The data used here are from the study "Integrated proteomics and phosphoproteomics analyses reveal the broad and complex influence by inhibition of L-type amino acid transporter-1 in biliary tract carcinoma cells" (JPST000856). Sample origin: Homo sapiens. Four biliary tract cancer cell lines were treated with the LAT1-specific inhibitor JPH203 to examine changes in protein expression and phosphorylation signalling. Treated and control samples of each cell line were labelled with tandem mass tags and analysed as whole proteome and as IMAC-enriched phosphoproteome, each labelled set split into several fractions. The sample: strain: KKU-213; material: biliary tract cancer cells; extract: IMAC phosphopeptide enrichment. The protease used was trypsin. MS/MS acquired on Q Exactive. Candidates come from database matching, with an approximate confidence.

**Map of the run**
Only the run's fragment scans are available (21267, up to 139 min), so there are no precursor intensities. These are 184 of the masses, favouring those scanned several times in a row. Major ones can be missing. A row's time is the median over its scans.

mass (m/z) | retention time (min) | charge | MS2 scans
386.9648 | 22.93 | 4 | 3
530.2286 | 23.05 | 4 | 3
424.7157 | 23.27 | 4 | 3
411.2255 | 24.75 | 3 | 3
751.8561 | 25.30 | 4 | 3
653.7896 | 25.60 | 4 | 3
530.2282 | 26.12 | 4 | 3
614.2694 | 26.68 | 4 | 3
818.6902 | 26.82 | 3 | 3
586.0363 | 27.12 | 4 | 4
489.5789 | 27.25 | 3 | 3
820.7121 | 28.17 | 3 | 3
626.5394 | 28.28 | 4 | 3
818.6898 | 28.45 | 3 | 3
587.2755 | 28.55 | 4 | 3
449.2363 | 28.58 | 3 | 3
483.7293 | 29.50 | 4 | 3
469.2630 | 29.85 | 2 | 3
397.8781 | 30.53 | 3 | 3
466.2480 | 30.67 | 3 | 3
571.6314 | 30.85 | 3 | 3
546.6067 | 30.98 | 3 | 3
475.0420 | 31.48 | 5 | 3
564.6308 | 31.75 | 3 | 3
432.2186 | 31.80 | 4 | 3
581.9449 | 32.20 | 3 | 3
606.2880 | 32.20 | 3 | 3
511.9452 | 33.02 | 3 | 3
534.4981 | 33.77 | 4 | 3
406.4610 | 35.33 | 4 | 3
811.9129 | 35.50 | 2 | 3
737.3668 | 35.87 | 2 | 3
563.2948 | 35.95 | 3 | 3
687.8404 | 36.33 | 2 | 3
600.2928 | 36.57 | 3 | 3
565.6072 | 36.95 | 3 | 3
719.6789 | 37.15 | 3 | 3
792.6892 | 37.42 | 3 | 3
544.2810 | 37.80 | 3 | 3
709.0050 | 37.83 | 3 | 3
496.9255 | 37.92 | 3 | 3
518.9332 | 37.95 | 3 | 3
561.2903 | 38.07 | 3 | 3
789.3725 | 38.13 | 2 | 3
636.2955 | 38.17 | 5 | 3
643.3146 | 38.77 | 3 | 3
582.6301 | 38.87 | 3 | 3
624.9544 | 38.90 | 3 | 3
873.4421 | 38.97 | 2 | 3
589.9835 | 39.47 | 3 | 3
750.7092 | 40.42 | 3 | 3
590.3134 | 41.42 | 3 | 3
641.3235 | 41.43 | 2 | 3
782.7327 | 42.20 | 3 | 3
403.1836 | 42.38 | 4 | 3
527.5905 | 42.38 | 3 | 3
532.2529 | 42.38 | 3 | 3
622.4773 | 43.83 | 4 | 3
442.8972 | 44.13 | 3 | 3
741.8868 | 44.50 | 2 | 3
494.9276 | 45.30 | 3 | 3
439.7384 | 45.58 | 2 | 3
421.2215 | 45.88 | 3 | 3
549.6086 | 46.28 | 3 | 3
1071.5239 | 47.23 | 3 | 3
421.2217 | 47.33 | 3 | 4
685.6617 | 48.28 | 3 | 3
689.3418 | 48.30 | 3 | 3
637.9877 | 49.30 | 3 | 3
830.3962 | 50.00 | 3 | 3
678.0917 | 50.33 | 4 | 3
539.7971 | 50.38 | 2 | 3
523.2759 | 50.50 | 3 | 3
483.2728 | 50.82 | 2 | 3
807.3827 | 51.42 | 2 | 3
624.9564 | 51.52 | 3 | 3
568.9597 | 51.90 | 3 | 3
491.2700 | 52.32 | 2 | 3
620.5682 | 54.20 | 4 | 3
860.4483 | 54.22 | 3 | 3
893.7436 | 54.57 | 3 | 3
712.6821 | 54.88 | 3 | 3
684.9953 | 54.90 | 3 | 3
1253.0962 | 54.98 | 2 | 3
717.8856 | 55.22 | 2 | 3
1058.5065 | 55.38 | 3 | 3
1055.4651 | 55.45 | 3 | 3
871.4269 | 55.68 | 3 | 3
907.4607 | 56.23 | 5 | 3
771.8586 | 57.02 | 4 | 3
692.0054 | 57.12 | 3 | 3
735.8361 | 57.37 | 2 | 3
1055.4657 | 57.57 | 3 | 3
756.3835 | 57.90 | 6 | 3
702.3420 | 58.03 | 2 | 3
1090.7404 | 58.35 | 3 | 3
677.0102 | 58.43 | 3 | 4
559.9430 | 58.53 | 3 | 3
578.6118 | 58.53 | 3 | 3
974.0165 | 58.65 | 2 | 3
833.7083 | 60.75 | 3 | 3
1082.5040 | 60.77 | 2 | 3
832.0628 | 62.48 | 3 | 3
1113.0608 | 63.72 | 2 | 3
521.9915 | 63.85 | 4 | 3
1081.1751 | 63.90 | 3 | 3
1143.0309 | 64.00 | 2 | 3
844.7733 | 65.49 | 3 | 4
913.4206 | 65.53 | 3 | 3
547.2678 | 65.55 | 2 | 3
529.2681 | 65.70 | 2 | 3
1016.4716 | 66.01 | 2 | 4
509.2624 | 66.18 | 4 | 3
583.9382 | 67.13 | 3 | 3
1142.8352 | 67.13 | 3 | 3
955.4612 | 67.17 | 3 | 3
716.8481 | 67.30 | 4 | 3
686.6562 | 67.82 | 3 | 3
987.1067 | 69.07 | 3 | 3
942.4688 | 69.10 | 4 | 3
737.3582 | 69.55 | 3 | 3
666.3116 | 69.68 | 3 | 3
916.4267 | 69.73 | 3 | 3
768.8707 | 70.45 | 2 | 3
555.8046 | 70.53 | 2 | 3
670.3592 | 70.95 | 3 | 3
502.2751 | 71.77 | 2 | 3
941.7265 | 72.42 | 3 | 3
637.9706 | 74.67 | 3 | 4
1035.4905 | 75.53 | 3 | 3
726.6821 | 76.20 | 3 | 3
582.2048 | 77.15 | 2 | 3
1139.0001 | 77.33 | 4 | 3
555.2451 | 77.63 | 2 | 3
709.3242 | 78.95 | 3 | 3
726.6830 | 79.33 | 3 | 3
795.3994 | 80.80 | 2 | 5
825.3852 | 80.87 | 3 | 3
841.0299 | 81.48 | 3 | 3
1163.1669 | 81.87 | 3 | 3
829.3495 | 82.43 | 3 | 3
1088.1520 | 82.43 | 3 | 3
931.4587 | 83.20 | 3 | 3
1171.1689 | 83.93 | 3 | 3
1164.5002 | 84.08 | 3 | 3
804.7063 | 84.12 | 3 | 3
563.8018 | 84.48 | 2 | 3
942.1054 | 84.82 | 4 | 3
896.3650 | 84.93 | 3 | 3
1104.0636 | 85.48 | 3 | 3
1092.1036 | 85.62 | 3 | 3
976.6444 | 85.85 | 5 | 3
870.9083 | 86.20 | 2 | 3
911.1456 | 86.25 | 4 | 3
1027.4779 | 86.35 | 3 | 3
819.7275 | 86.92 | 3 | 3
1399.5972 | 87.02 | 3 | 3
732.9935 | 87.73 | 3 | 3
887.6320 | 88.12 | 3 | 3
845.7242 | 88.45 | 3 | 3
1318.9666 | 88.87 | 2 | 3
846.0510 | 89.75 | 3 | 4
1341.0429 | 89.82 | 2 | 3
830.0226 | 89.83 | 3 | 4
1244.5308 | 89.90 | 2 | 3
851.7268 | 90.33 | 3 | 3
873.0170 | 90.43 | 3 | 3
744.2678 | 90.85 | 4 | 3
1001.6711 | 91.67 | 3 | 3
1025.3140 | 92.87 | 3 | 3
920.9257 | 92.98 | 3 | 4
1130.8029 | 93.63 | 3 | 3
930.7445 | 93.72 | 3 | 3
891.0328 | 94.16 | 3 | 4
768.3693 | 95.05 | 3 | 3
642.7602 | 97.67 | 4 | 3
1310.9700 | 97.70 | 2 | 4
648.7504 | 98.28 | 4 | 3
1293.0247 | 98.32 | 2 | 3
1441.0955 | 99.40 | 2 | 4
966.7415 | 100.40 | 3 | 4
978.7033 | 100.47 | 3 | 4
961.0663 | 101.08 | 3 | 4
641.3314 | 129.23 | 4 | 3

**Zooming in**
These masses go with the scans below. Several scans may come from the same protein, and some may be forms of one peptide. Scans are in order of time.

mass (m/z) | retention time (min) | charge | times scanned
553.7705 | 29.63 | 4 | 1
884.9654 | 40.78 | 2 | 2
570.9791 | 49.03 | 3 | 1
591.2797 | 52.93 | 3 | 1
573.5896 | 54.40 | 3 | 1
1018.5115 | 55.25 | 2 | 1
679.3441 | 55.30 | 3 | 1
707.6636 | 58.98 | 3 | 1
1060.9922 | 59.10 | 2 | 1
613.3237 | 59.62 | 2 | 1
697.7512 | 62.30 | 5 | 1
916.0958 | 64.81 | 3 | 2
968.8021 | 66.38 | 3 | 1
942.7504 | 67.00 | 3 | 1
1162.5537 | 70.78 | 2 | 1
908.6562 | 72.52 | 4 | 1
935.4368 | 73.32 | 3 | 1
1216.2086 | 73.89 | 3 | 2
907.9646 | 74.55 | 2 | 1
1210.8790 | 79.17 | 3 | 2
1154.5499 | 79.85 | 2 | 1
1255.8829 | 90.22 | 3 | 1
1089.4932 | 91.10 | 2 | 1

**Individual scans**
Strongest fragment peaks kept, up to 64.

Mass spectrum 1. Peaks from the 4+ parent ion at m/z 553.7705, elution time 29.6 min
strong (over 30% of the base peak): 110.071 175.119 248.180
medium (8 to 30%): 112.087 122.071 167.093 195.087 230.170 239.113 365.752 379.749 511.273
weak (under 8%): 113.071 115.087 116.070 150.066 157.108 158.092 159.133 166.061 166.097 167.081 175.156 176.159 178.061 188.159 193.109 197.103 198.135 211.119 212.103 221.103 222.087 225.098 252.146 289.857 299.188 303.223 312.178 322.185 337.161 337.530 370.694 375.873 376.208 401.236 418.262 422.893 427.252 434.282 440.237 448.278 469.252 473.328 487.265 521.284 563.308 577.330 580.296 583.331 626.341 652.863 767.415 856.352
What it could be: no reliable match

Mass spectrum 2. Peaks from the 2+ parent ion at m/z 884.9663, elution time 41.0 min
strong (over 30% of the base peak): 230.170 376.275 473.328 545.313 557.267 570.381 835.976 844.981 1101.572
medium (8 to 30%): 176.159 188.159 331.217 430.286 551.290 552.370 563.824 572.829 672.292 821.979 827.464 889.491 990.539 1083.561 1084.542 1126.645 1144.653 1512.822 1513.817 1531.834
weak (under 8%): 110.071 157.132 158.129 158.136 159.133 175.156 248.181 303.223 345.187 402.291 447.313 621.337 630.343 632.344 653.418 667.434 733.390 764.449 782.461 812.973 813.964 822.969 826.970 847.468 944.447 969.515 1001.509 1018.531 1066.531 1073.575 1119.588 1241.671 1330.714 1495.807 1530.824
What it could be: unassigned

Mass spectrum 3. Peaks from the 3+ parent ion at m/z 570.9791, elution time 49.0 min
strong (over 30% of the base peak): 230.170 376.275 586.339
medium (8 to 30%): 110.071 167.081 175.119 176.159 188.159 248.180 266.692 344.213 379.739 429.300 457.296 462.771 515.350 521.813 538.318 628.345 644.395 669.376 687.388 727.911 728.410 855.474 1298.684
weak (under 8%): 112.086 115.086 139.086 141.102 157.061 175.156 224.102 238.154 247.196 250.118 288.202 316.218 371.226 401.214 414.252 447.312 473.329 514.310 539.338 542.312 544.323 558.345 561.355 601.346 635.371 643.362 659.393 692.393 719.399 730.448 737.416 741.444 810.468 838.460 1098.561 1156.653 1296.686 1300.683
What it could be:
  [TMT6plex]-NLETVS[Phospho]PERK[TMT6plex] (confidence 99%)
From: Nuclear protein MDM1 (MDM1, Q8TC05)
Ion assignments: [(112.086, "imm(R-NH3)"), (230.170, "whole tag"), (266.692, "y2++"), (316.218, "a1+"), (344.213, "b1+"), (371.226, "y4-NH3++"), (376.275, "y1+"), (379.739, "y4++"), (414.252, "y5-H3PO4++"), (429.300, "a2+"), (457.296, "b2+"), (514.310, "y7-H3PO4++"), (515.350, "y2-NH3+"), (538.318, "p-H3PO4+++"), (558.345, "a3+"), (586.339, "b3+"), (635.371, "y9-H3PO4++"), (644.395, "y3-NH3+"), (659.393, "a4+"), (669.376, "b4-H2O+"), (687.388, "b4+"), (741.444, "y4-NH3+"), (855.474, "b6-H3PO4+"), (1156.653, "y8-H3PO4+")]

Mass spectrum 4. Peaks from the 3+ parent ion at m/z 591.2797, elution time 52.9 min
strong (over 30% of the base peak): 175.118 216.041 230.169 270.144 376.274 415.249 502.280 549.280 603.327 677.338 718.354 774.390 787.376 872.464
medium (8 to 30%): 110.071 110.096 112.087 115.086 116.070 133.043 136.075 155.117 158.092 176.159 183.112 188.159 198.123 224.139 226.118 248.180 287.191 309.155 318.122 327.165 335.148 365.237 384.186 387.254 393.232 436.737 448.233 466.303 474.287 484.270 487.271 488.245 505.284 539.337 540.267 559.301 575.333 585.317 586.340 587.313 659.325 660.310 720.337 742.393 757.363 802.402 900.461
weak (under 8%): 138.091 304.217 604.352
What it could be:
  [TMT6plex]-GQSTDS[Phospho]LPQTIC[Carbamidomethyl]R (confidence 99%)
From: FERM domain-containing protein 6 (FRMD6, Q96NE9)
Ion assignments: [(112.087, "imm(R-NH3)"), (133.043, "imm(C(cam))"), (158.092, "y1-NH3+"), (175.118, "y1+"), (198.123, "PQ-CO internal"), (226.118, "PQ internal"), (230.169, "whole tag"), (287.191, "b1+"), (309.155, "PQT-H2O internal"), (318.122, "y2-NH3+"), (327.165, "PQT internal"), (335.148, "y2+"), (387.254, "a2+"), (415.249, "b2+"), (448.233, "y3+"), (474.287, "a3+"), (484.270, "b3-H2O+"), (502.280, "b3+"), (549.280, "y4+"), (575.333, "a4+"), (585.317, "b4-H2O+"), (603.327, "b4+"), (659.325, "y5-H2O+"), (660.310, "y5-NH3+"), (677.338, "y5+"), (718.354, "b5+"), (757.363, "y6-NH3+"), (774.390, "y6+"), (787.376, "b6-H3PO4+"), (900.461, "b7-H3PO4+")]

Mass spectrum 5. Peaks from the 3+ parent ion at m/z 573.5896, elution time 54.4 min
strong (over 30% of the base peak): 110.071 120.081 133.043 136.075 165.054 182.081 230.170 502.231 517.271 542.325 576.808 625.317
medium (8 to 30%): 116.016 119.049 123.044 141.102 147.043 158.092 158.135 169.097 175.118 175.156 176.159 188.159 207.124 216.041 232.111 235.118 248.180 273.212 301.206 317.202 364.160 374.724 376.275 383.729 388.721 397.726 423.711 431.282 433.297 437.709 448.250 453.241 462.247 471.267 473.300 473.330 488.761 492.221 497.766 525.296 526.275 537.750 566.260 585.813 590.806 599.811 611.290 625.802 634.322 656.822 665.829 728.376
What it could be:
  [TMT6plex]-SRS[Phospho]PHEAGFC[Carbamidomethyl]VY (confidence 99%)
From: RNA-binding protein 12 (RBM12, Q9NTZ6)
Ion assignments: [(110.071, "imm(H)"), (120.081, "imm(F)"), (133.043, "imm(C(cam))"), (136.075, "imm(Y)"), (182.081, "y1+"), (230.170, "whole tag"), (317.202, "b1+"), (364.160, "PHE internal"), (388.721, "b5-H3PO4++"), (437.709, "b5++"), (453.241, "b6-H3PO4++"), (473.300, "b2+"), (488.761, "b7-H3PO4++"), (492.221, "PHEAG internal"), (502.231, "b6++"), (517.271, "b8-H3PO4++"), (537.750, "b7++"), (542.325, "b3-H3PO4+"), (566.260, "b8++"), (590.806, "b9-H3PO4++")]

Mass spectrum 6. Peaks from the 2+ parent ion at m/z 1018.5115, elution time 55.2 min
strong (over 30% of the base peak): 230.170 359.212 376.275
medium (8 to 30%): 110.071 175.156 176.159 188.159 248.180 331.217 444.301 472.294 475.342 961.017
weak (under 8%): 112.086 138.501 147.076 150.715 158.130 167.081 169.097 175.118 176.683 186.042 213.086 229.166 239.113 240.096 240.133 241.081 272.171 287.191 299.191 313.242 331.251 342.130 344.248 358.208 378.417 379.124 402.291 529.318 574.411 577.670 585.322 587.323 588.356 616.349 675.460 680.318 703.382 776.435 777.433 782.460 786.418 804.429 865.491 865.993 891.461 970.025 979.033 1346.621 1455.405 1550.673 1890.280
What it could be:
  [TMT6plex]-EIGSSTSS[Phospho]SSETVVK[TMT6plex] (confidence 45%)
  [TMT6plex]-EIGSSTSSS[Phospho]SETVVK[TMT6plex] (confidence 30%)
  [TMT6plex]-EIGSSTSSSS[Phospho]ETVVK[TMT6plex] (confidence 20%)
Positional isomers that this scan does not fully resolve.
From: FERM domain-containing protein 6 (FRMD6, Q96NE9)
Ion assignments (best match): [(230.170, "whole tag"), (331.217, "a1+"), (359.212, "b1+"), (376.275, "y1+"), (444.301, "a2+"), (472.294, "b2+"), (475.342, "y2+"), (529.318, "b3+"), (574.411, "y3+"), (588.356, "a4+"), (616.349, "b4+"), (675.460, "y4+"), (703.382, "b5+"), (776.435, "a6+"), (786.418, "b6-H2O+"), (804.429, "b6+"), (891.461, "b7+")]

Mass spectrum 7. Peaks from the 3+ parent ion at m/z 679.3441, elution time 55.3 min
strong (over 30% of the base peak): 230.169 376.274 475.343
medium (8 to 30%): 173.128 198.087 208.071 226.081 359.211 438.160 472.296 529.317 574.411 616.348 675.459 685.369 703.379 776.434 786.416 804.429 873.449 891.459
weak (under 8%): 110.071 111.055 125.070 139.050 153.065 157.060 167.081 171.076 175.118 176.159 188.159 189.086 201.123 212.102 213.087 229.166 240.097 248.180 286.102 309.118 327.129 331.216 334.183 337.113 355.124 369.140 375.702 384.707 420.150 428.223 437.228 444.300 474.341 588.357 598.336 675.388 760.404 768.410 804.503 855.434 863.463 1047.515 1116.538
What it could be:
  [TMT6plex]-EIGSSTSSS[Phospho]SETVVK[TMT6plex] (confidence 45%)
  [TMT6plex]-EIGSSTSSSS[Phospho]ETVVK[TMT6plex] (confidence 20%)
  [TMT6plex]-EIGSSTSS[Phospho]SSETVVK[TMT6plex] (confidence 20%)
  [TMT6plex]-EIGSSTS[Phospho]SSSETVVK[TMT6plex] (confidence 5%)
Positional isomers that this scan does not fully resolve.
From: FERM domain-containing protein 6 (FRMD6, Q96NE9)
Ion assignments (best match): [(171.076, "ST-H2O internal"), (173.128, "TV-CO internal"), (189.086, "ST internal"), (201.123, "TV internal"), (230.169, "whole tag"), (331.216, "a1+"), (359.211, "b1+"), (376.274, "y1+"), (444.300, "a2+"), (472.296, "b2+"), (475.343, "y2+"), (529.317, "b3+"), (574.411, "y3+"), (588.357, "a4+"), (598.336, "b4-H2O+"), (616.348, "b4+"), (675.388, "a5+"), (675.459, "y4+"), (685.369, "b5-H2O+"), (703.379, "b5+"), (776.434, "a6+"), (786.416, "b6-H2O+"), (804.429, "b6+"), (804.503, "y5+"), (863.463, "a7+"), (873.449, "b7-H2O+"), (891.459, "b7+"), (1047.515, "b9-H3PO4+")]

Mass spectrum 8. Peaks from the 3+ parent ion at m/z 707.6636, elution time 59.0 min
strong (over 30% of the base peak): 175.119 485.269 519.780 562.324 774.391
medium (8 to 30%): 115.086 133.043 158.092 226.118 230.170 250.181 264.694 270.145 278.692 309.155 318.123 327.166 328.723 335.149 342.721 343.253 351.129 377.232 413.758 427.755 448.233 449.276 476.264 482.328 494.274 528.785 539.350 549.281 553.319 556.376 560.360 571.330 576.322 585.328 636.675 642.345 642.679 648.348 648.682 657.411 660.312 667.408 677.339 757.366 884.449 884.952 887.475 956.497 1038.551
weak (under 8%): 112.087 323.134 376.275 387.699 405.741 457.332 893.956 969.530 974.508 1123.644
Relative to scan 4, the neutral mass is about 349.15 Da heavier. Shared peaks include that scan's y1+, y2+, y3+, y4+, y5+ and y6+.
What it could be:
  [TMT6plex]-LRGQS[Phospho]TDS[Phospho]LPQTIC[Carbamidomethyl]R (confidence 95%)
  [TMT6plex]-LRGQST[Phospho]DS[Phospho]LPQTIC[Carbamidomethyl]R (confidence 5%)
Positional isomers that this scan does not fully resolve.
From: FERM domain-containing protein 6 (FRMD6, Q96NE9)
Ion assignments (best match): [(112.087, "imm(R-NH3)"), (133.043, "imm(C(cam))"), (158.092, "y1-NH3+"), (175.119, "y1+"), (226.118, "PQ internal"), (230.170, "whole tag"), (250.181, "b2++"), (278.692, "b3++"), (309.155, "PQT-H2O internal"), (318.123, "y2-NH3+"), (327.166, "PQT internal"), (335.149, "y2+"), (342.721, "b4++"), (343.253, "b1+"), (377.232, "b5-H3PO4++"), (387.699, "y6++"), (427.755, "b6-H3PO4++"), (448.233, "y3+"), (482.328, "b2-NH3+"), (485.269, "b7-H3PO4++"), (539.350, "b3-NH3+"), (549.281, "y4+"), (556.376, "b3+"), (660.312, "y5-NH3+"), (667.408, "b4-NH3+"), (677.339, "y5+"), (757.366, "y6-NH3+"), (774.391, "y6+"), (887.475, "y7+"), (956.497, "y8-H3PO4+"), (969.530, "b7-H3PO4+")]

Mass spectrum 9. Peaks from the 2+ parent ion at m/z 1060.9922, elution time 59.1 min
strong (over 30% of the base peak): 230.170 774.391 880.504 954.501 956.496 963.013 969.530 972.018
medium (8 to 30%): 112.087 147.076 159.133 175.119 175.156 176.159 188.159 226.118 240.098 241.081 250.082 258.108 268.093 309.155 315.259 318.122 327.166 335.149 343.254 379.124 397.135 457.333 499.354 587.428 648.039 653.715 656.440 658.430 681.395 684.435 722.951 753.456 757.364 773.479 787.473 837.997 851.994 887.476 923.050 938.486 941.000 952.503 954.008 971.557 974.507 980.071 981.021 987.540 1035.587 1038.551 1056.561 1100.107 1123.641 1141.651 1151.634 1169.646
Same neutral mass as scan 8, in a different charge state and at about the same time. Shared peaks include scan 8's b1+, y1+, y2+, y6+ and y7+.
What it could be:
  [TMT6plex]-LRGQS[Phospho]TDS[Phospho]LPQTIC[Carbamidomethyl]R (confidence 80%)
  [TMT6plex]-LRGQST[Phospho]DS[Phospho]LPQTIC[Carbamidomethyl]R (confidence 20%)
Positional isomers that this scan does not fully resolve.
From: FERM domain-containing protein 6 (FRMD6, Q96NE9)
Ion assignments (best match): [(112.087, "imm(R-NH3)"), (175.119, "y1+"), (230.170, "whole tag"), (309.155, "PQT-H2O internal"), (315.259, "a1+"), (318.122, "y2-NH3+"), (327.166, "PQT internal"), (335.149, "y2+"), (343.254, "b1+"), (499.354, "b2+"), (656.440, "a4+"), (684.435, "b4+"), (753.456, "b5-H3PO4+"), (757.364, "y6-NH3+"), (774.391, "y6+"), (887.476, "y7+"), (956.496, "y8-H3PO4+"), (969.530, "b7-H3PO4+")]

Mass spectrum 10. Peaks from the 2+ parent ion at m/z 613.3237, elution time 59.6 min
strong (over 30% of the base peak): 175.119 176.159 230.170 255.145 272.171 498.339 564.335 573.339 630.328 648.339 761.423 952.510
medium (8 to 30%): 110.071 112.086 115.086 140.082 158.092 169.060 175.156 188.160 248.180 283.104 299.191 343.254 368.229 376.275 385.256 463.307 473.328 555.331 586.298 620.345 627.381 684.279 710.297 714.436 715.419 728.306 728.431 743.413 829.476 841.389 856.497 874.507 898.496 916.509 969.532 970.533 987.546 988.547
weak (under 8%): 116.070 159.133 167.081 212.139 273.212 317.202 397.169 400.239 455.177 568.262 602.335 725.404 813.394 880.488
What it could be:
  [TMT6plex]-S[Phospho]TTELLPR (confidence 95%)
From: Serine/threonine-protein kinase D2 (PRKD2, Q9BZL6)
Ion assignments: [(112.086, "imm(R-NH3)"), (158.092, "y1-NH3+"), (175.119, "y1+"), (230.170, "whole tag"), (255.145, "y2-NH3+"), (272.171, "y2+"), (368.229, "y3-NH3+"), (385.256, "y3+"), (397.169, "b1+"), (400.239, "b2-H3PO4+"), (498.339, "y4+"), (564.335, "p-H3PO4++"), (627.381, "y5+"), (630.328, "b4-H3PO4+"), (710.297, "b4-H2O+"), (728.306, "b4+"), (728.431, "y6+"), (743.413, "b5-H3PO4+"), (813.394, "a5+"), (829.476, "y7+"), (841.389, "b5+"), (856.497, "b6-H3PO4+")]

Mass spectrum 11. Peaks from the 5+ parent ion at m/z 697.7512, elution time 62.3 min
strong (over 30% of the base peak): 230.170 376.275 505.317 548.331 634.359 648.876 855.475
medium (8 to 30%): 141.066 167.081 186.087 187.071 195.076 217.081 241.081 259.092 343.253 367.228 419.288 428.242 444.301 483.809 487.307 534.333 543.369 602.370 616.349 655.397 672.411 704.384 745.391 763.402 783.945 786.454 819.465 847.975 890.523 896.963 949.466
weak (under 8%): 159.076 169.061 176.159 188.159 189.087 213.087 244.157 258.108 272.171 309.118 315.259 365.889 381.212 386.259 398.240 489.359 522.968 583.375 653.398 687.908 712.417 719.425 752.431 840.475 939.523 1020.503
What it could be:
  [TMT6plex]-LTVENS[Phospho]PK[TMT6plex]QEAGISEGQGTAGEEEEK[TMT6plex] (confidence 99%)
From: Density-regulated protein (DENR, O43583)
Ion assignments: [(141.066, "GT-H2O internal"), (159.076, "GT internal"), (169.061, "EG-H2O internal"), (186.087, "GQ internal"), (187.071, "EG internal"), (189.087, "SE-CO internal"), (217.081, "SE internal"), (230.170, "whole tag"), (241.081, "EE-H2O internal"), (244.157, "y2-H2O++"), (258.108, "QE internal"), (259.092, "EE internal"), (315.259, "a1+"), (343.253, "b1+"), (376.275, "y1+"), (444.301, "b2+"), (487.307, "y2-H2O+"), (505.317, "y2+"), (543.369, "b3+"), (583.375, "PK[TMT6plex]Q internal"), (616.349, "y3-H2O+"), (634.359, "y3+"), (655.397, "b8-H3PO4++"), (672.411, "b4+"), (704.384, "b8++"), (712.417, "PK[TMT6plex]QE internal"), (719.425, "b9-H3PO4++"), (745.391, "y4-H2O+"), (763.402, "y4+"), (783.945, "b10-H3PO4++"), (786.454, "b5+"), (819.465, "b11-H3PO4++"), (840.475, "PK[TMT6plex]QEAG internal"), (847.975, "b12-H3PO4++"), (855.475, "b6-H3PO4+"), (896.963, "b12++"), (949.466, "y6+"), (1020.503, "y7+")]

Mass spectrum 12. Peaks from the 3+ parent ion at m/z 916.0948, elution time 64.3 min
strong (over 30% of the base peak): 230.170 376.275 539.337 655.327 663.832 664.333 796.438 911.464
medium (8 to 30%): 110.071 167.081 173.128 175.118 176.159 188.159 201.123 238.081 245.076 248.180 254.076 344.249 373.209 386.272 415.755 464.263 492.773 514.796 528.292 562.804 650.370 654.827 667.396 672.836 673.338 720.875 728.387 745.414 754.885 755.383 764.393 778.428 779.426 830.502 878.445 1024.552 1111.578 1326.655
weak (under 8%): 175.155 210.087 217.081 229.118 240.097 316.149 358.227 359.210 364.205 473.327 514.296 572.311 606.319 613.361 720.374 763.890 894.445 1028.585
What it could be:
  [TMT6plex]-RTGSNIS[Phospho]GASS[Phospho]DISLDEQYK[TMT6plex] (confidence 45%)
  [TMT6plex]-RTGSNIS[Phospho]GAS[Phospho]SDISLDEQYK[TMT6plex] (confidence 25%)
  [TMT6plex]-RTGSNIS[Phospho]GASSDIS[Phospho]LDEQYK[TMT6plex] (confidence 25%)
Positional isomers that this scan does not fully resolve.
From: Oxysterol-binding protein 1 (OSBP, P22059)
Ion assignments (best match): [(230.170, "whole tag"), (316.149, "DIS internal"), (364.205, "b5-H2O++"), (373.209, "b5++"), (376.275, "y1+"), (386.272, "b1+"), (464.263, "b7-H3PO4++"), (492.773, "b8-H3PO4++"), (528.292, "b9-H3PO4++"), (539.337, "y2+"), (613.361, "b4-H2O+"), (650.370, "y3-NH3+"), (667.396, "y3+"), (728.387, "b5-NH3+"), (745.414, "b5+"), (778.428, "y4-H2O+"), (796.438, "y4+"), (894.445, "y5-NH3+"), (911.464, "y5+"), (1024.552, "y6+"), (1111.578, "y7+")]

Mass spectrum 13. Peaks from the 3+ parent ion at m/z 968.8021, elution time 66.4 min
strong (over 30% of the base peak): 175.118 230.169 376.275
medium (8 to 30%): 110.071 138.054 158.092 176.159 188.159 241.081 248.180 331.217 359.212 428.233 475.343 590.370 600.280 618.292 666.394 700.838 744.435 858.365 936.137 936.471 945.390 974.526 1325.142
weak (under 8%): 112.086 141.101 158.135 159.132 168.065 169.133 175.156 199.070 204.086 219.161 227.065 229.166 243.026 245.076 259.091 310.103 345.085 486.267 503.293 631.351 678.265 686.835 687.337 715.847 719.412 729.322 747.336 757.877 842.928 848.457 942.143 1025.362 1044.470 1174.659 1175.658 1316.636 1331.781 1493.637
What it could be:
  [TMT6plex]-ESGDEES[Phospho]VSQTDK[TMT6plex]TELQNTLR (confidence 80%)
  [TMT6plex]-ESGDEESVS[Phospho]QTDK[TMT6plex]TELQNTLR (confidence 5%)
Positional isomers that this scan does not fully resolve.
From: Oxysterol-binding protein 1 (OSBP, P22059)
Ion assignments (best match): [(112.086, "imm(R-NH3)"), (158.092, "y1-NH3+"), (175.118, "y1+"), (230.169, "whole tag"), (331.217, "a1+"), (359.212, "b1+"), (428.233, "b2-H2O+"), (486.267, "y4-NH3+"), (503.293, "y4+"), (600.280, "b4-H2O+"), (618.292, "b4+"), (631.351, "y5+"), (666.394, "y9++"), (729.322, "b5-H2O+"), (744.435, "y6+"), (747.336, "b5+"), (858.365, "b6-H2O+"), (936.137, "p-H3PO4+++"), (936.471, "p-H3PO4+++ iso1"), (945.390, "b7-H3PO4+"), (974.526, "y8+"), (1025.362, "b7-H2O+"), (1044.470, "b8-H3PO4+"), (1331.781, "y9+")]

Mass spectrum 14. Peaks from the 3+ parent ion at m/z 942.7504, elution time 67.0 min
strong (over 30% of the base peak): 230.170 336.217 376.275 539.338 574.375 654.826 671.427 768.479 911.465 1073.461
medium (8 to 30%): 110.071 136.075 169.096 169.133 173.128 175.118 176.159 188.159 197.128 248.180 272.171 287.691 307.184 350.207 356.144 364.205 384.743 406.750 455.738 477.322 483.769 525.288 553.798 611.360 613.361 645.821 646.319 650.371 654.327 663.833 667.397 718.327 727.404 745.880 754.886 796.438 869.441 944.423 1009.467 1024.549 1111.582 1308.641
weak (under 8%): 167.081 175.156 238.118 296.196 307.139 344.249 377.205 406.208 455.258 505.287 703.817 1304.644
What it could be:
  [TMT6plex]-RTGS[Phospho]NIS[Phospho]GASS[Phospho]DISLDEQYK[TMT6plex] (confidence 30%)
  [TMT6plex]-RTGS[Phospho]NIS[Phospho]GAS[Phospho]SDISLDEQYK[TMT6plex] (confidence 25%)
  [TMT6plex]-RTGS[Phospho]NISGAS[Phospho]S[Phospho]DISLDEQYK[TMT6plex] (confidence 15%)
  [TMT6plex]-RT[Phospho]GSNIS[Phospho]GASS[Phospho]DISLDEQYK[TMT6plex] (confidence 10%)
Positional isomers that this scan does not fully resolve.
From: Oxysterol-binding protein 1 (OSBP, P22059), if the peptide is right
Ion assignments (best match): [(136.075, "imm(Y)"), (230.170, "whole tag"), (307.184, "b4-H3PO4++"), (364.205, "b5-H3PO4++"), (376.275, "y1+"), (539.338, "y2+"), (613.361, "b4-H3PO4+"), (650.371, "y3-NH3+"), (667.397, "y3+"), (727.404, "b5-H3PO4+"), (796.438, "y4+"), (911.465, "y5+"), (1009.467, "y16-H3PO4++"), (1024.549, "y6+"), (1111.582, "y7+")]

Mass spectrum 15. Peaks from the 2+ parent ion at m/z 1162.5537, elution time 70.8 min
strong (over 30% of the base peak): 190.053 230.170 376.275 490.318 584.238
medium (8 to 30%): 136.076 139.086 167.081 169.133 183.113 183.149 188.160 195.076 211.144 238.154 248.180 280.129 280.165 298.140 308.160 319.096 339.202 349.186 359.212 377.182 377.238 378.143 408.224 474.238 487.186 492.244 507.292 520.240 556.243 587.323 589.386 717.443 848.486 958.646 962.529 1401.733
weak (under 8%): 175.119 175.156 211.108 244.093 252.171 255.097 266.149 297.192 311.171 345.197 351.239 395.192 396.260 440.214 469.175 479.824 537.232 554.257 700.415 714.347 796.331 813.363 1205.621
What it could be:
  [Acetyl]-M[Oxidation]EVS[Phospho]PLQPVNENMQVNK[TMT6plex] (confidence 90%)
From: DNA topoisomerase 2-alpha (TOP2A, P11388)
Ion assignments: [(190.053, "b1+"), (230.170, "whole tag"), (255.097, "b2-CH4SO+"), (311.171, "PVN internal"), (319.096, "b2+"), (339.202, "PLQ internal"), (376.275, "y1+"), (378.143, "S[Phospho]PL internal"), (440.214, "PVNE internal"), (487.186, "b4-H3PO4+"), (490.318, "y2+"), (554.257, "PVNEN internal"), (584.238, "b5-H3PO4+"), (589.386, "y3+"), (700.415, "y4-NH3+"), (717.443, "y4+"), (848.486, "y5+"), (962.529, "y6+"), (1205.621, "y8+"), (1401.733, "y10+")]

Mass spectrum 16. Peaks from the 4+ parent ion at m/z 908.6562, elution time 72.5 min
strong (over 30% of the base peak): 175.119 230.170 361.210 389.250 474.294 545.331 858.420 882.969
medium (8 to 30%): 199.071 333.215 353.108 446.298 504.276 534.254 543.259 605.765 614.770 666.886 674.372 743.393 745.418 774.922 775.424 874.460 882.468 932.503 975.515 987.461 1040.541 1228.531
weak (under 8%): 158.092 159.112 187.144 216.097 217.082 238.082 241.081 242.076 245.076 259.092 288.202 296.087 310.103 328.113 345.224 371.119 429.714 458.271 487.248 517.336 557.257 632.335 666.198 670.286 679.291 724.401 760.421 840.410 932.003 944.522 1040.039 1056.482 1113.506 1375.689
What it could be:
  [TMT6plex]-MLAESDES[Phospho]GDEES[Phospho]VSQTDK[TMT6plex]TELQN[Deamidated]TLR (confidence 90%)
From: Oxysterol-binding protein 1 (OSBP, P22059)
Ion assignments: [(158.092, "y1-NH3+"), (175.119, "y1+"), (199.071, "ES-H2O internal"), (216.097, "SQ internal"), (217.082, "ES internal"), (230.170, "whole tag"), (241.081, "EE-H2O internal"), (245.076, "DE internal"), (259.092, "EE internal"), (288.202, "y2+"), (333.215, "a1+"), (361.210, "b1+"), (389.250, "y3+"), (446.298, "a2+"), (474.294, "b2+"), (487.248, "y4-NH3+"), (504.276, "y4+"), (517.336, "a3+"), (545.331, "b3+"), (632.335, "y5+"), (666.886, "y9++"), (674.372, "b4+"), (724.401, "y10++"), (743.393, "b5-H2O+"), (745.418, "y6+"), (774.922, "y11++"), (775.424, "y11++ iso1"), (858.420, "b6-H2O+"), (874.460, "y7+"), (882.468, "y13++"), (882.969, "y13++ iso1"), (932.003, "y14++"), (932.503, "y14++ iso1"), (975.515, "y8+"), (987.461, "b7-H2O+")]

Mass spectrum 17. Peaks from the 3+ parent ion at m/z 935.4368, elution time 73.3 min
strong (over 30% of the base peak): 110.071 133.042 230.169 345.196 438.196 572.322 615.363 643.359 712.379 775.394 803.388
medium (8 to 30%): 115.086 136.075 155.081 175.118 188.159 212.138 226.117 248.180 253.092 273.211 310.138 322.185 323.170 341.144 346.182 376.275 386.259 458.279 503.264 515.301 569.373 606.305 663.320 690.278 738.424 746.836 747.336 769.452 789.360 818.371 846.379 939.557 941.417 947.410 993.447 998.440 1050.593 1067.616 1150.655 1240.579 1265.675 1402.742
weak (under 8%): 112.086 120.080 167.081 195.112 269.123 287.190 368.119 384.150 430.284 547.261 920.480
What it could be:
  [TMT6plex]-DLGGAC[Carbamidomethyl]PPQDHDM[Oxidation]QGLAERIS[Phospho]VL (confidence 99%)
From: Serine/threonine-protein kinase D2 (PRKD2, Q9BZL6)
Ion assignments: [(110.071, "imm(H)"), (112.086, "imm(R-NH3)"), (133.042, "imm(C(cam))"), (230.169, "whole tag"), (323.170, "PPQ internal"), (341.144, "PQD internal"), (345.196, "b1+"), (368.119, "DHD internal"), (430.284, "a2+"), (438.196, "PPQD internal"), (458.279, "b2+"), (515.301, "b3+"), (569.373, "y5-H3PO4+"), (572.322, "b4+"), (615.363, "a5+"), (643.359, "b5+"), (690.278, "PPQDHD internal"), (746.836, "b12++"), (747.336, "b12++ iso1"), (769.452, "y7-H3PO4+"), (775.394, "a6+"), (803.388, "b6+"), (939.557, "y9-H3PO4+"), (1067.616, "y10-H3PO4+"), (1240.579, "b10+")]

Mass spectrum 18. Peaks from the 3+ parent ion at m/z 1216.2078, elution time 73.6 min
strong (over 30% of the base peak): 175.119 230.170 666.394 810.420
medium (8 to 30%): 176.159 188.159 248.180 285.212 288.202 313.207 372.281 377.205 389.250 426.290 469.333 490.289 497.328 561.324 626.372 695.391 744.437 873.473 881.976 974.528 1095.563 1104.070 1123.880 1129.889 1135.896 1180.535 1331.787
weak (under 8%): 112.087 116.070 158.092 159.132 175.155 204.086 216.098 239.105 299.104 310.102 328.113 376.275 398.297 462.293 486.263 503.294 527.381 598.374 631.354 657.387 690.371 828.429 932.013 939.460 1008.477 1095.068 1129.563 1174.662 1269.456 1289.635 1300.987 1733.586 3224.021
Compared with scan 16, this peptide measures about 15.01 Da heavier. The peaks in common include scan 16's y1+, y2+ and y3+.
What it could be:
  [TMT6plex]-M[Oxidation]LAES[Phospho]DES[Phospho]GDEESVSQTDK[TMT6plex]TELQNTLR (confidence 65%)
  [TMT6plex]-M[Oxidation]LAES[Phospho]DESGDEES[Phospho]VSQTDK[TMT6plex]TELQNTLR (confidence 25%)
Positional isomers that this scan does not fully resolve.
From: Oxysterol-binding protein 1 (OSBP, P22059)
Ion assignments (best match): [(112.087, "imm(R-NH3)"), (158.092, "y1-NH3+"), (175.119, "y1+"), (230.170, "whole tag"), (288.202, "y2+"), (377.205, "b1+"), (389.250, "y3+"), (426.290, "b2-CH4SO+"), (462.293, "a2+"), (486.263, "y4-NH3+"), (490.289, "b2+"), (497.328, "b3-CH4SO+"), (503.294, "y4+"), (561.324, "b3+"), (626.372, "b4-CH4SO+"), (631.354, "y5+"), (657.387, "y9-H2O++"), (666.394, "y9++"), (690.371, "b4+"), (744.437, "y6+"), (873.473, "y7+"), (881.976, "y13++"), (974.528, "y8+"), (1095.068, "y17-H2O++"), (1095.563, "y17-NH3++"), (1104.070, "y17++"), (1331.787, "y9+")]

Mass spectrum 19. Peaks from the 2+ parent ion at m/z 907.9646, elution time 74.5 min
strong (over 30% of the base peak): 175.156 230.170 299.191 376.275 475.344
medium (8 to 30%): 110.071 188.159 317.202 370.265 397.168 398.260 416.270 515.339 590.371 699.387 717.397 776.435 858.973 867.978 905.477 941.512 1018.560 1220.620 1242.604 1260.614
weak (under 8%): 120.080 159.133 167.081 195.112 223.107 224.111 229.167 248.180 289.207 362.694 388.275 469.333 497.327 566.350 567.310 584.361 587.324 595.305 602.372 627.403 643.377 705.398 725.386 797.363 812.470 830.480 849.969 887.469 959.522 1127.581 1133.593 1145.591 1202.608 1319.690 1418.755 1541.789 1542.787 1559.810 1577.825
What it could be:
  [TMT6plex]-S[Phospho]VVSDLEADDVK[TMT6plex] (confidence 99%)
From: DNA topoisomerase 2-alpha (TOP2A, P11388)
Ion assignments: [(230.170, "whole tag"), (376.275, "y1+"), (397.168, "b1+"), (398.260, "b2-H3PO4+"), (475.344, "y2+"), (497.327, "b3-H3PO4+"), (567.310, "a3+"), (584.361, "b4-H3PO4+"), (590.371, "y3+"), (595.305, "b3+"), (699.387, "b5-H3PO4+"), (705.398, "y4+"), (776.435, "y5+"), (797.363, "b5+"), (812.470, "b6-H3PO4+"), (858.973, "p-H3PO4++"), (887.469, "y6-H2O+"), (905.477, "y6+"), (941.512, "b7-H3PO4+"), (1018.560, "y7+"), (1127.581, "b9-H3PO4+"), (1133.593, "y8+"), (1202.608, "y9-H2O+"), (1220.620, "y9+"), (1242.604, "b10-H3PO4+"), (1319.690, "y10+"), (1418.755, "y11+")]

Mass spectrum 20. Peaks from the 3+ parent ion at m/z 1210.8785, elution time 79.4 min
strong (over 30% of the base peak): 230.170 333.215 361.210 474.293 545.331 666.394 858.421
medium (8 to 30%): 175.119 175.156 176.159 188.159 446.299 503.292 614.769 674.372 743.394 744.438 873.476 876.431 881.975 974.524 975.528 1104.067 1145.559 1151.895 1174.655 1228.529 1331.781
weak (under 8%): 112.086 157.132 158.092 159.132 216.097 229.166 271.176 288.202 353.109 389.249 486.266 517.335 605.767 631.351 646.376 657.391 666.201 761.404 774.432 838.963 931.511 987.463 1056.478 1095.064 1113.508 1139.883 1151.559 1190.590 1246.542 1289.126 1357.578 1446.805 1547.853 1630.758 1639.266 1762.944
Against scan 16, the neutral mass is about 0.98 Da lighter. Recurring here: scan 16's b1+, b2+, b3+, b4+, y1+, y2+ and y3+. Moved by the same mass: scan 16's y4+ to 503.292, y5+ to 631.351, y6+ to 744.438, y7+ to 873.476, y8+ to 974.524.
What it could be:
  [TMT6plex]-MLAESDES[Phospho]GDEES[Phospho]VSQTDK[TMT6plex]TELQNTLR (confidence 85%)
  [TMT6plex]-MLAES[Phospho]DESGDEES[Phospho]VSQTDK[TMT6plex]TELQNTLR (confidence 10%)
Positional isomers that this scan does not fully resolve.
From: Oxysterol-binding protein 1 (OSBP, P22059)
Ion assignments (best match): [(112.086, "imm(R-NH3)"), (158.092, "y1-NH3+"), (175.119, "y1+"), (216.097, "SQ internal"), (230.170, "whole tag"), (271.176, "y2-NH3+"), (288.202, "y2+"), (333.215, "a1+"), (361.210, "b1+"), (389.249, "y3+"), (446.299, "a2+"), (474.293, "b2+"), (486.266, "y4-NH3+"), (503.292, "y4+"), (517.335, "a3+"), (545.331, "b3+"), (631.351, "y5+"), (646.376, "a4+"), (657.391, "y9-H2O++"), (666.394, "y9++"), (674.372, "b4+"), (743.394, "b5-H2O+"), (744.438, "y6+"), (761.404, "b5+"), (774.432, "y11++"), (858.421, "b6-H2O+"), (873.476, "y7+"), (876.431, "b6+"), (881.975, "y13++"), (931.511, "y14++"), (974.524, "y8+"), (975.528, "y8+ iso1"), (987.463, "b7-H2O+"), (1095.064, "y17-H3PO4++"), (1246.542, "b10-H3PO4+"), (1331.781, "y9+"), (1446.805, "y10+"), (1547.853, "y11+"), (1762.944, "y13+")]

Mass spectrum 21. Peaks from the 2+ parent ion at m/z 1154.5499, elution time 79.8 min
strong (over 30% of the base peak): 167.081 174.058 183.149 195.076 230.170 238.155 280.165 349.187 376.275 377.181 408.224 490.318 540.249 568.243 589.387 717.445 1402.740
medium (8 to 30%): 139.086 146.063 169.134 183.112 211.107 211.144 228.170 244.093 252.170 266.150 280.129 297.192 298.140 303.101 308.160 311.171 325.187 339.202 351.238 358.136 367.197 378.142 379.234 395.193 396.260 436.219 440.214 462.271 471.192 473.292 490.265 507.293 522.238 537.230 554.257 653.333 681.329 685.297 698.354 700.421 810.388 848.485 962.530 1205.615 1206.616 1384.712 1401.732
Compared with scan 15, the neutral mass is about 16.01 Da lighter. Recurring here: that scan's y1+, y2+, y3+, y4+, y5+, y6+, y8+ and y10+.
What it could be:
  [Acetyl]-MEVS[Phospho]PLQPVNENMQVNK[TMT6plex] (confidence 99%)
From: DNA topoisomerase 2-alpha (TOP2A, P11388)
Ion assignments: [(146.063, "a1+"), (174.058, "b1+"), (230.170, "whole tag"), (303.101, "b2+"), (311.171, "PVN internal"), (325.187, "QPV internal"), (339.202, "PLQ internal"), (358.136, "NEN internal"), (376.275, "y1+"), (378.142, "S[Phospho]PL internal"), (440.214, "PVNE internal"), (471.192, "b4-H3PO4+"), (473.292, "y2-NH3+"), (490.318, "y2+"), (554.257, "PVNEN internal"), (568.243, "b5-H3PO4+"), (589.387, "y3+"), (681.329, "b6-H3PO4+"), (685.297, "PVNENM internal"), (700.421, "y4-NH3+"), (717.445, "y4+"), (848.485, "y5+"), (962.530, "y6+"), (1205.615, "y8+"), (1206.616, "y8+ iso1"), (1384.712, "y10-NH3+"), (1401.732, "y10+"), (1402.740, "y10+ iso1")]

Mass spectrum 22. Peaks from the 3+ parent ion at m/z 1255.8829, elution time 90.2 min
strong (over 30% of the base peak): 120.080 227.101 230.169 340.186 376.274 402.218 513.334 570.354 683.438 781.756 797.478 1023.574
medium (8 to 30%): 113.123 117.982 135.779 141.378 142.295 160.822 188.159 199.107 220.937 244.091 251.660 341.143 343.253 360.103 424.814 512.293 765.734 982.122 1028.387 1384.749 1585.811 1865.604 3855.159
What it could be:
  [TMT6plex]-GDM[Oxidation]S[Phospho]DEDDENEFFDAPEIITM[Oxidation]PENLGHK[TMT6plex] (confidence 90%)
From: Oxysterol-binding protein 1 (OSBP, P22059)
Ion assignments: [(120.080, "imm(F)"), (199.107, "PE-CO internal"), (227.101, "PE internal"), (230.169, "whole tag"), (244.091, "EN internal"), (340.186, "PEI internal"), (341.143, "PEN internal"), (360.103, "DED internal"), (376.274, "y1+"), (402.218, "b2+"), (512.293, "y7++"), (513.334, "y2+"), (570.354, "y3+"), (683.438, "y4+"), (797.478, "y5+"), (1023.574, "y7+"), (1384.749, "y10+")]

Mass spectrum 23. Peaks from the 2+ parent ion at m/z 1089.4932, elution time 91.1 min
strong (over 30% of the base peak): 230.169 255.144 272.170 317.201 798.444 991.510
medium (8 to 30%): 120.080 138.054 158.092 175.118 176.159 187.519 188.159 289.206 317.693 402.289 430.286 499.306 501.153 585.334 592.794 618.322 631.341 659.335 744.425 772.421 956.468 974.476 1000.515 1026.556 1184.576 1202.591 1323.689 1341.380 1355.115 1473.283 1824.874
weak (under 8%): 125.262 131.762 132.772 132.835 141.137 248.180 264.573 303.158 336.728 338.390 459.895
What it could be:
  [TMT6plex]-SLS[Phospho]C[Carbamidomethyl]LS[Phospho]DLDGGVALEPR (confidence 99%)
From: Protein phosphatase 1 regulatory subunit 3D (PPP1R3D, O95685)
Ion assignments: [(158.092, "y1-NH3+"), (175.118, "y1+"), (230.169, "whole tag"), (255.144, "y2-NH3+"), (272.170, "y2+"), (289.206, "a1+"), (317.201, "b1+"), (402.289, "a2+"), (430.286, "b2+"), (499.306, "b3-H3PO4+"), (585.334, "y5+"), (659.335, "b4-H3PO4+"), (772.421, "b5-H3PO4+"), (798.444, "y8+"), (1026.556, "y10+"), (1323.689, "y13-H3PO4+")]

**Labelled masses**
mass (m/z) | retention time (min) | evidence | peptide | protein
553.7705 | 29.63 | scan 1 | unassigned | -
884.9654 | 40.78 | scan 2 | unassigned | -
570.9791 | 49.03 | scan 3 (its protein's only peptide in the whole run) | [TMT6plex]-NLETVS[Phospho]PERK[TMT6plex] | MDM1 (rests on one peptide)
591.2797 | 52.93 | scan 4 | [TMT6plex]-GQSTDS[Phospho]LPQTIC[Carbamidomethyl]R | FRMD6
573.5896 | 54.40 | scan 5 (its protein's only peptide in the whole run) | [TMT6plex]-SRS[Phospho]PHEAGFC[Carbamidomethyl]VY | RBM12 (rests on one peptide)
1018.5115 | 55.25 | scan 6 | [TMT6plex]-EIGSSTSS[Phospho]SSETVVK[TMT6plex] (site uncertain) | FRMD6
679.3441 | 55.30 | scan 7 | [TMT6plex]-EIGSSTSSS[Phospho]SETVVK[TMT6plex] (site uncertain) | FRMD6
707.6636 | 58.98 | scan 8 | [TMT6plex]-LRGQS[Phospho]TDS[Phospho]LPQTIC[Carbamidomethyl]R (site uncertain) | FRMD6
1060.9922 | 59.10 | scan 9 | [TMT6plex]-LRGQS[Phospho]TDS[Phospho]LPQTIC[Carbamidomethyl]R (site uncertain) | FRMD6
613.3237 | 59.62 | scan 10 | [TMT6plex]-S[Phospho]TTELLPR | PRKD2
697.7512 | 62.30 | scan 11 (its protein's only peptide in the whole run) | [TMT6plex]-LTVENS[Phospho]PK[TMT6plex]QEAGISEGQGTAGEEEEK[TMT6plex] | DENR (rests on one peptide)
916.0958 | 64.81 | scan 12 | [TMT6plex]-RTGSNIS[Phospho]GASS[Phospho]DISLDEQYK[TMT6plex] (site uncertain) | OSBP
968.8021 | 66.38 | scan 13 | [TMT6plex]-ESGDEES[Phospho]VSQTDK[TMT6plex]TELQNTLR (site uncertain) | OSBP
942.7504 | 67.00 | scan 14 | [TMT6plex]-RTGS[Phospho]NIS[Phospho]GASS[Phospho]DISLDEQYK[TMT6plex] (only a guess) | OSBP, if the peptide is right
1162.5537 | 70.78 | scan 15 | [Acetyl]-M[Oxidation]EVS[Phospho]PLQPVNENMQVNK[TMT6plex] | TOP2A
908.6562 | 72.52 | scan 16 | [TMT6plex]-MLAESDES[Phospho]GDEES[Phospho]VSQTDK[TMT6plex]TELQN[Deamidated]TLR | OSBP
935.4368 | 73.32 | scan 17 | [TMT6plex]-DLGGAC[Carbamidomethyl]PPQDHDM[Oxidation]QGLAERIS[Phospho]VL | PRKD2
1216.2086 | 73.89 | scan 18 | [TMT6plex]-M[Oxidation]LAES[Phospho]DES[Phospho]GDEESVSQTDK[TMT6plex]TELQNTLR (site uncertain) | OSBP
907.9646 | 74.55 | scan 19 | [TMT6plex]-S[Phospho]VVSDLEADDVK[TMT6plex] | TOP2A
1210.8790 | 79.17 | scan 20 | [TMT6plex]-MLAESDES[Phospho]GDEES[Phospho]VSQTDK[TMT6plex]TELQNTLR (site uncertain) | OSBP
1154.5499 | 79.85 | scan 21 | [Acetyl]-MEVS[Phospho]PLQPVNENMQVNK[TMT6plex] | TOP2A
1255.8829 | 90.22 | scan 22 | [TMT6plex]-GDM[Oxidation]S[Phospho]DEDDENEFFDAPEIITM[Oxidation]PENLGHK[TMT6plex] | OSBP
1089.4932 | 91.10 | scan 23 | [TMT6plex]-SLS[Phospho]C[Carbamidomethyl]LS[Phospho]DLDGGVALEPR | PPP1R3D

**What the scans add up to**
- Scans 4, 6, 7, 8 and 9: 3 peptides of FERM domain-containing protein 6 (FRMD6, Q96NE9). These scans cover residues 503-532 of its 622 residues.
- Scans 10 and 17: 2 peptides of Serine/threonine-protein kinase D2 (PRKD2, Q9BZL6). These scans cover residues 225-232 and 856-878 of its 878 residues.
- Scans 12, 13, 16, 18, 20 and 22: 4 peptides of Oxysterol-binding protein 1 (OSBP, P22059). These scans cover residues 186-212 and 348-395 of its 807 residues. Scan 14 may belong here too.
- Scans 15, 19 and 21: 2 peptides of DNA topoisomerase 2-alpha (TOP2A, P11388). These scans cover residues 1-17 and 1374-1385 of its 1531 residues.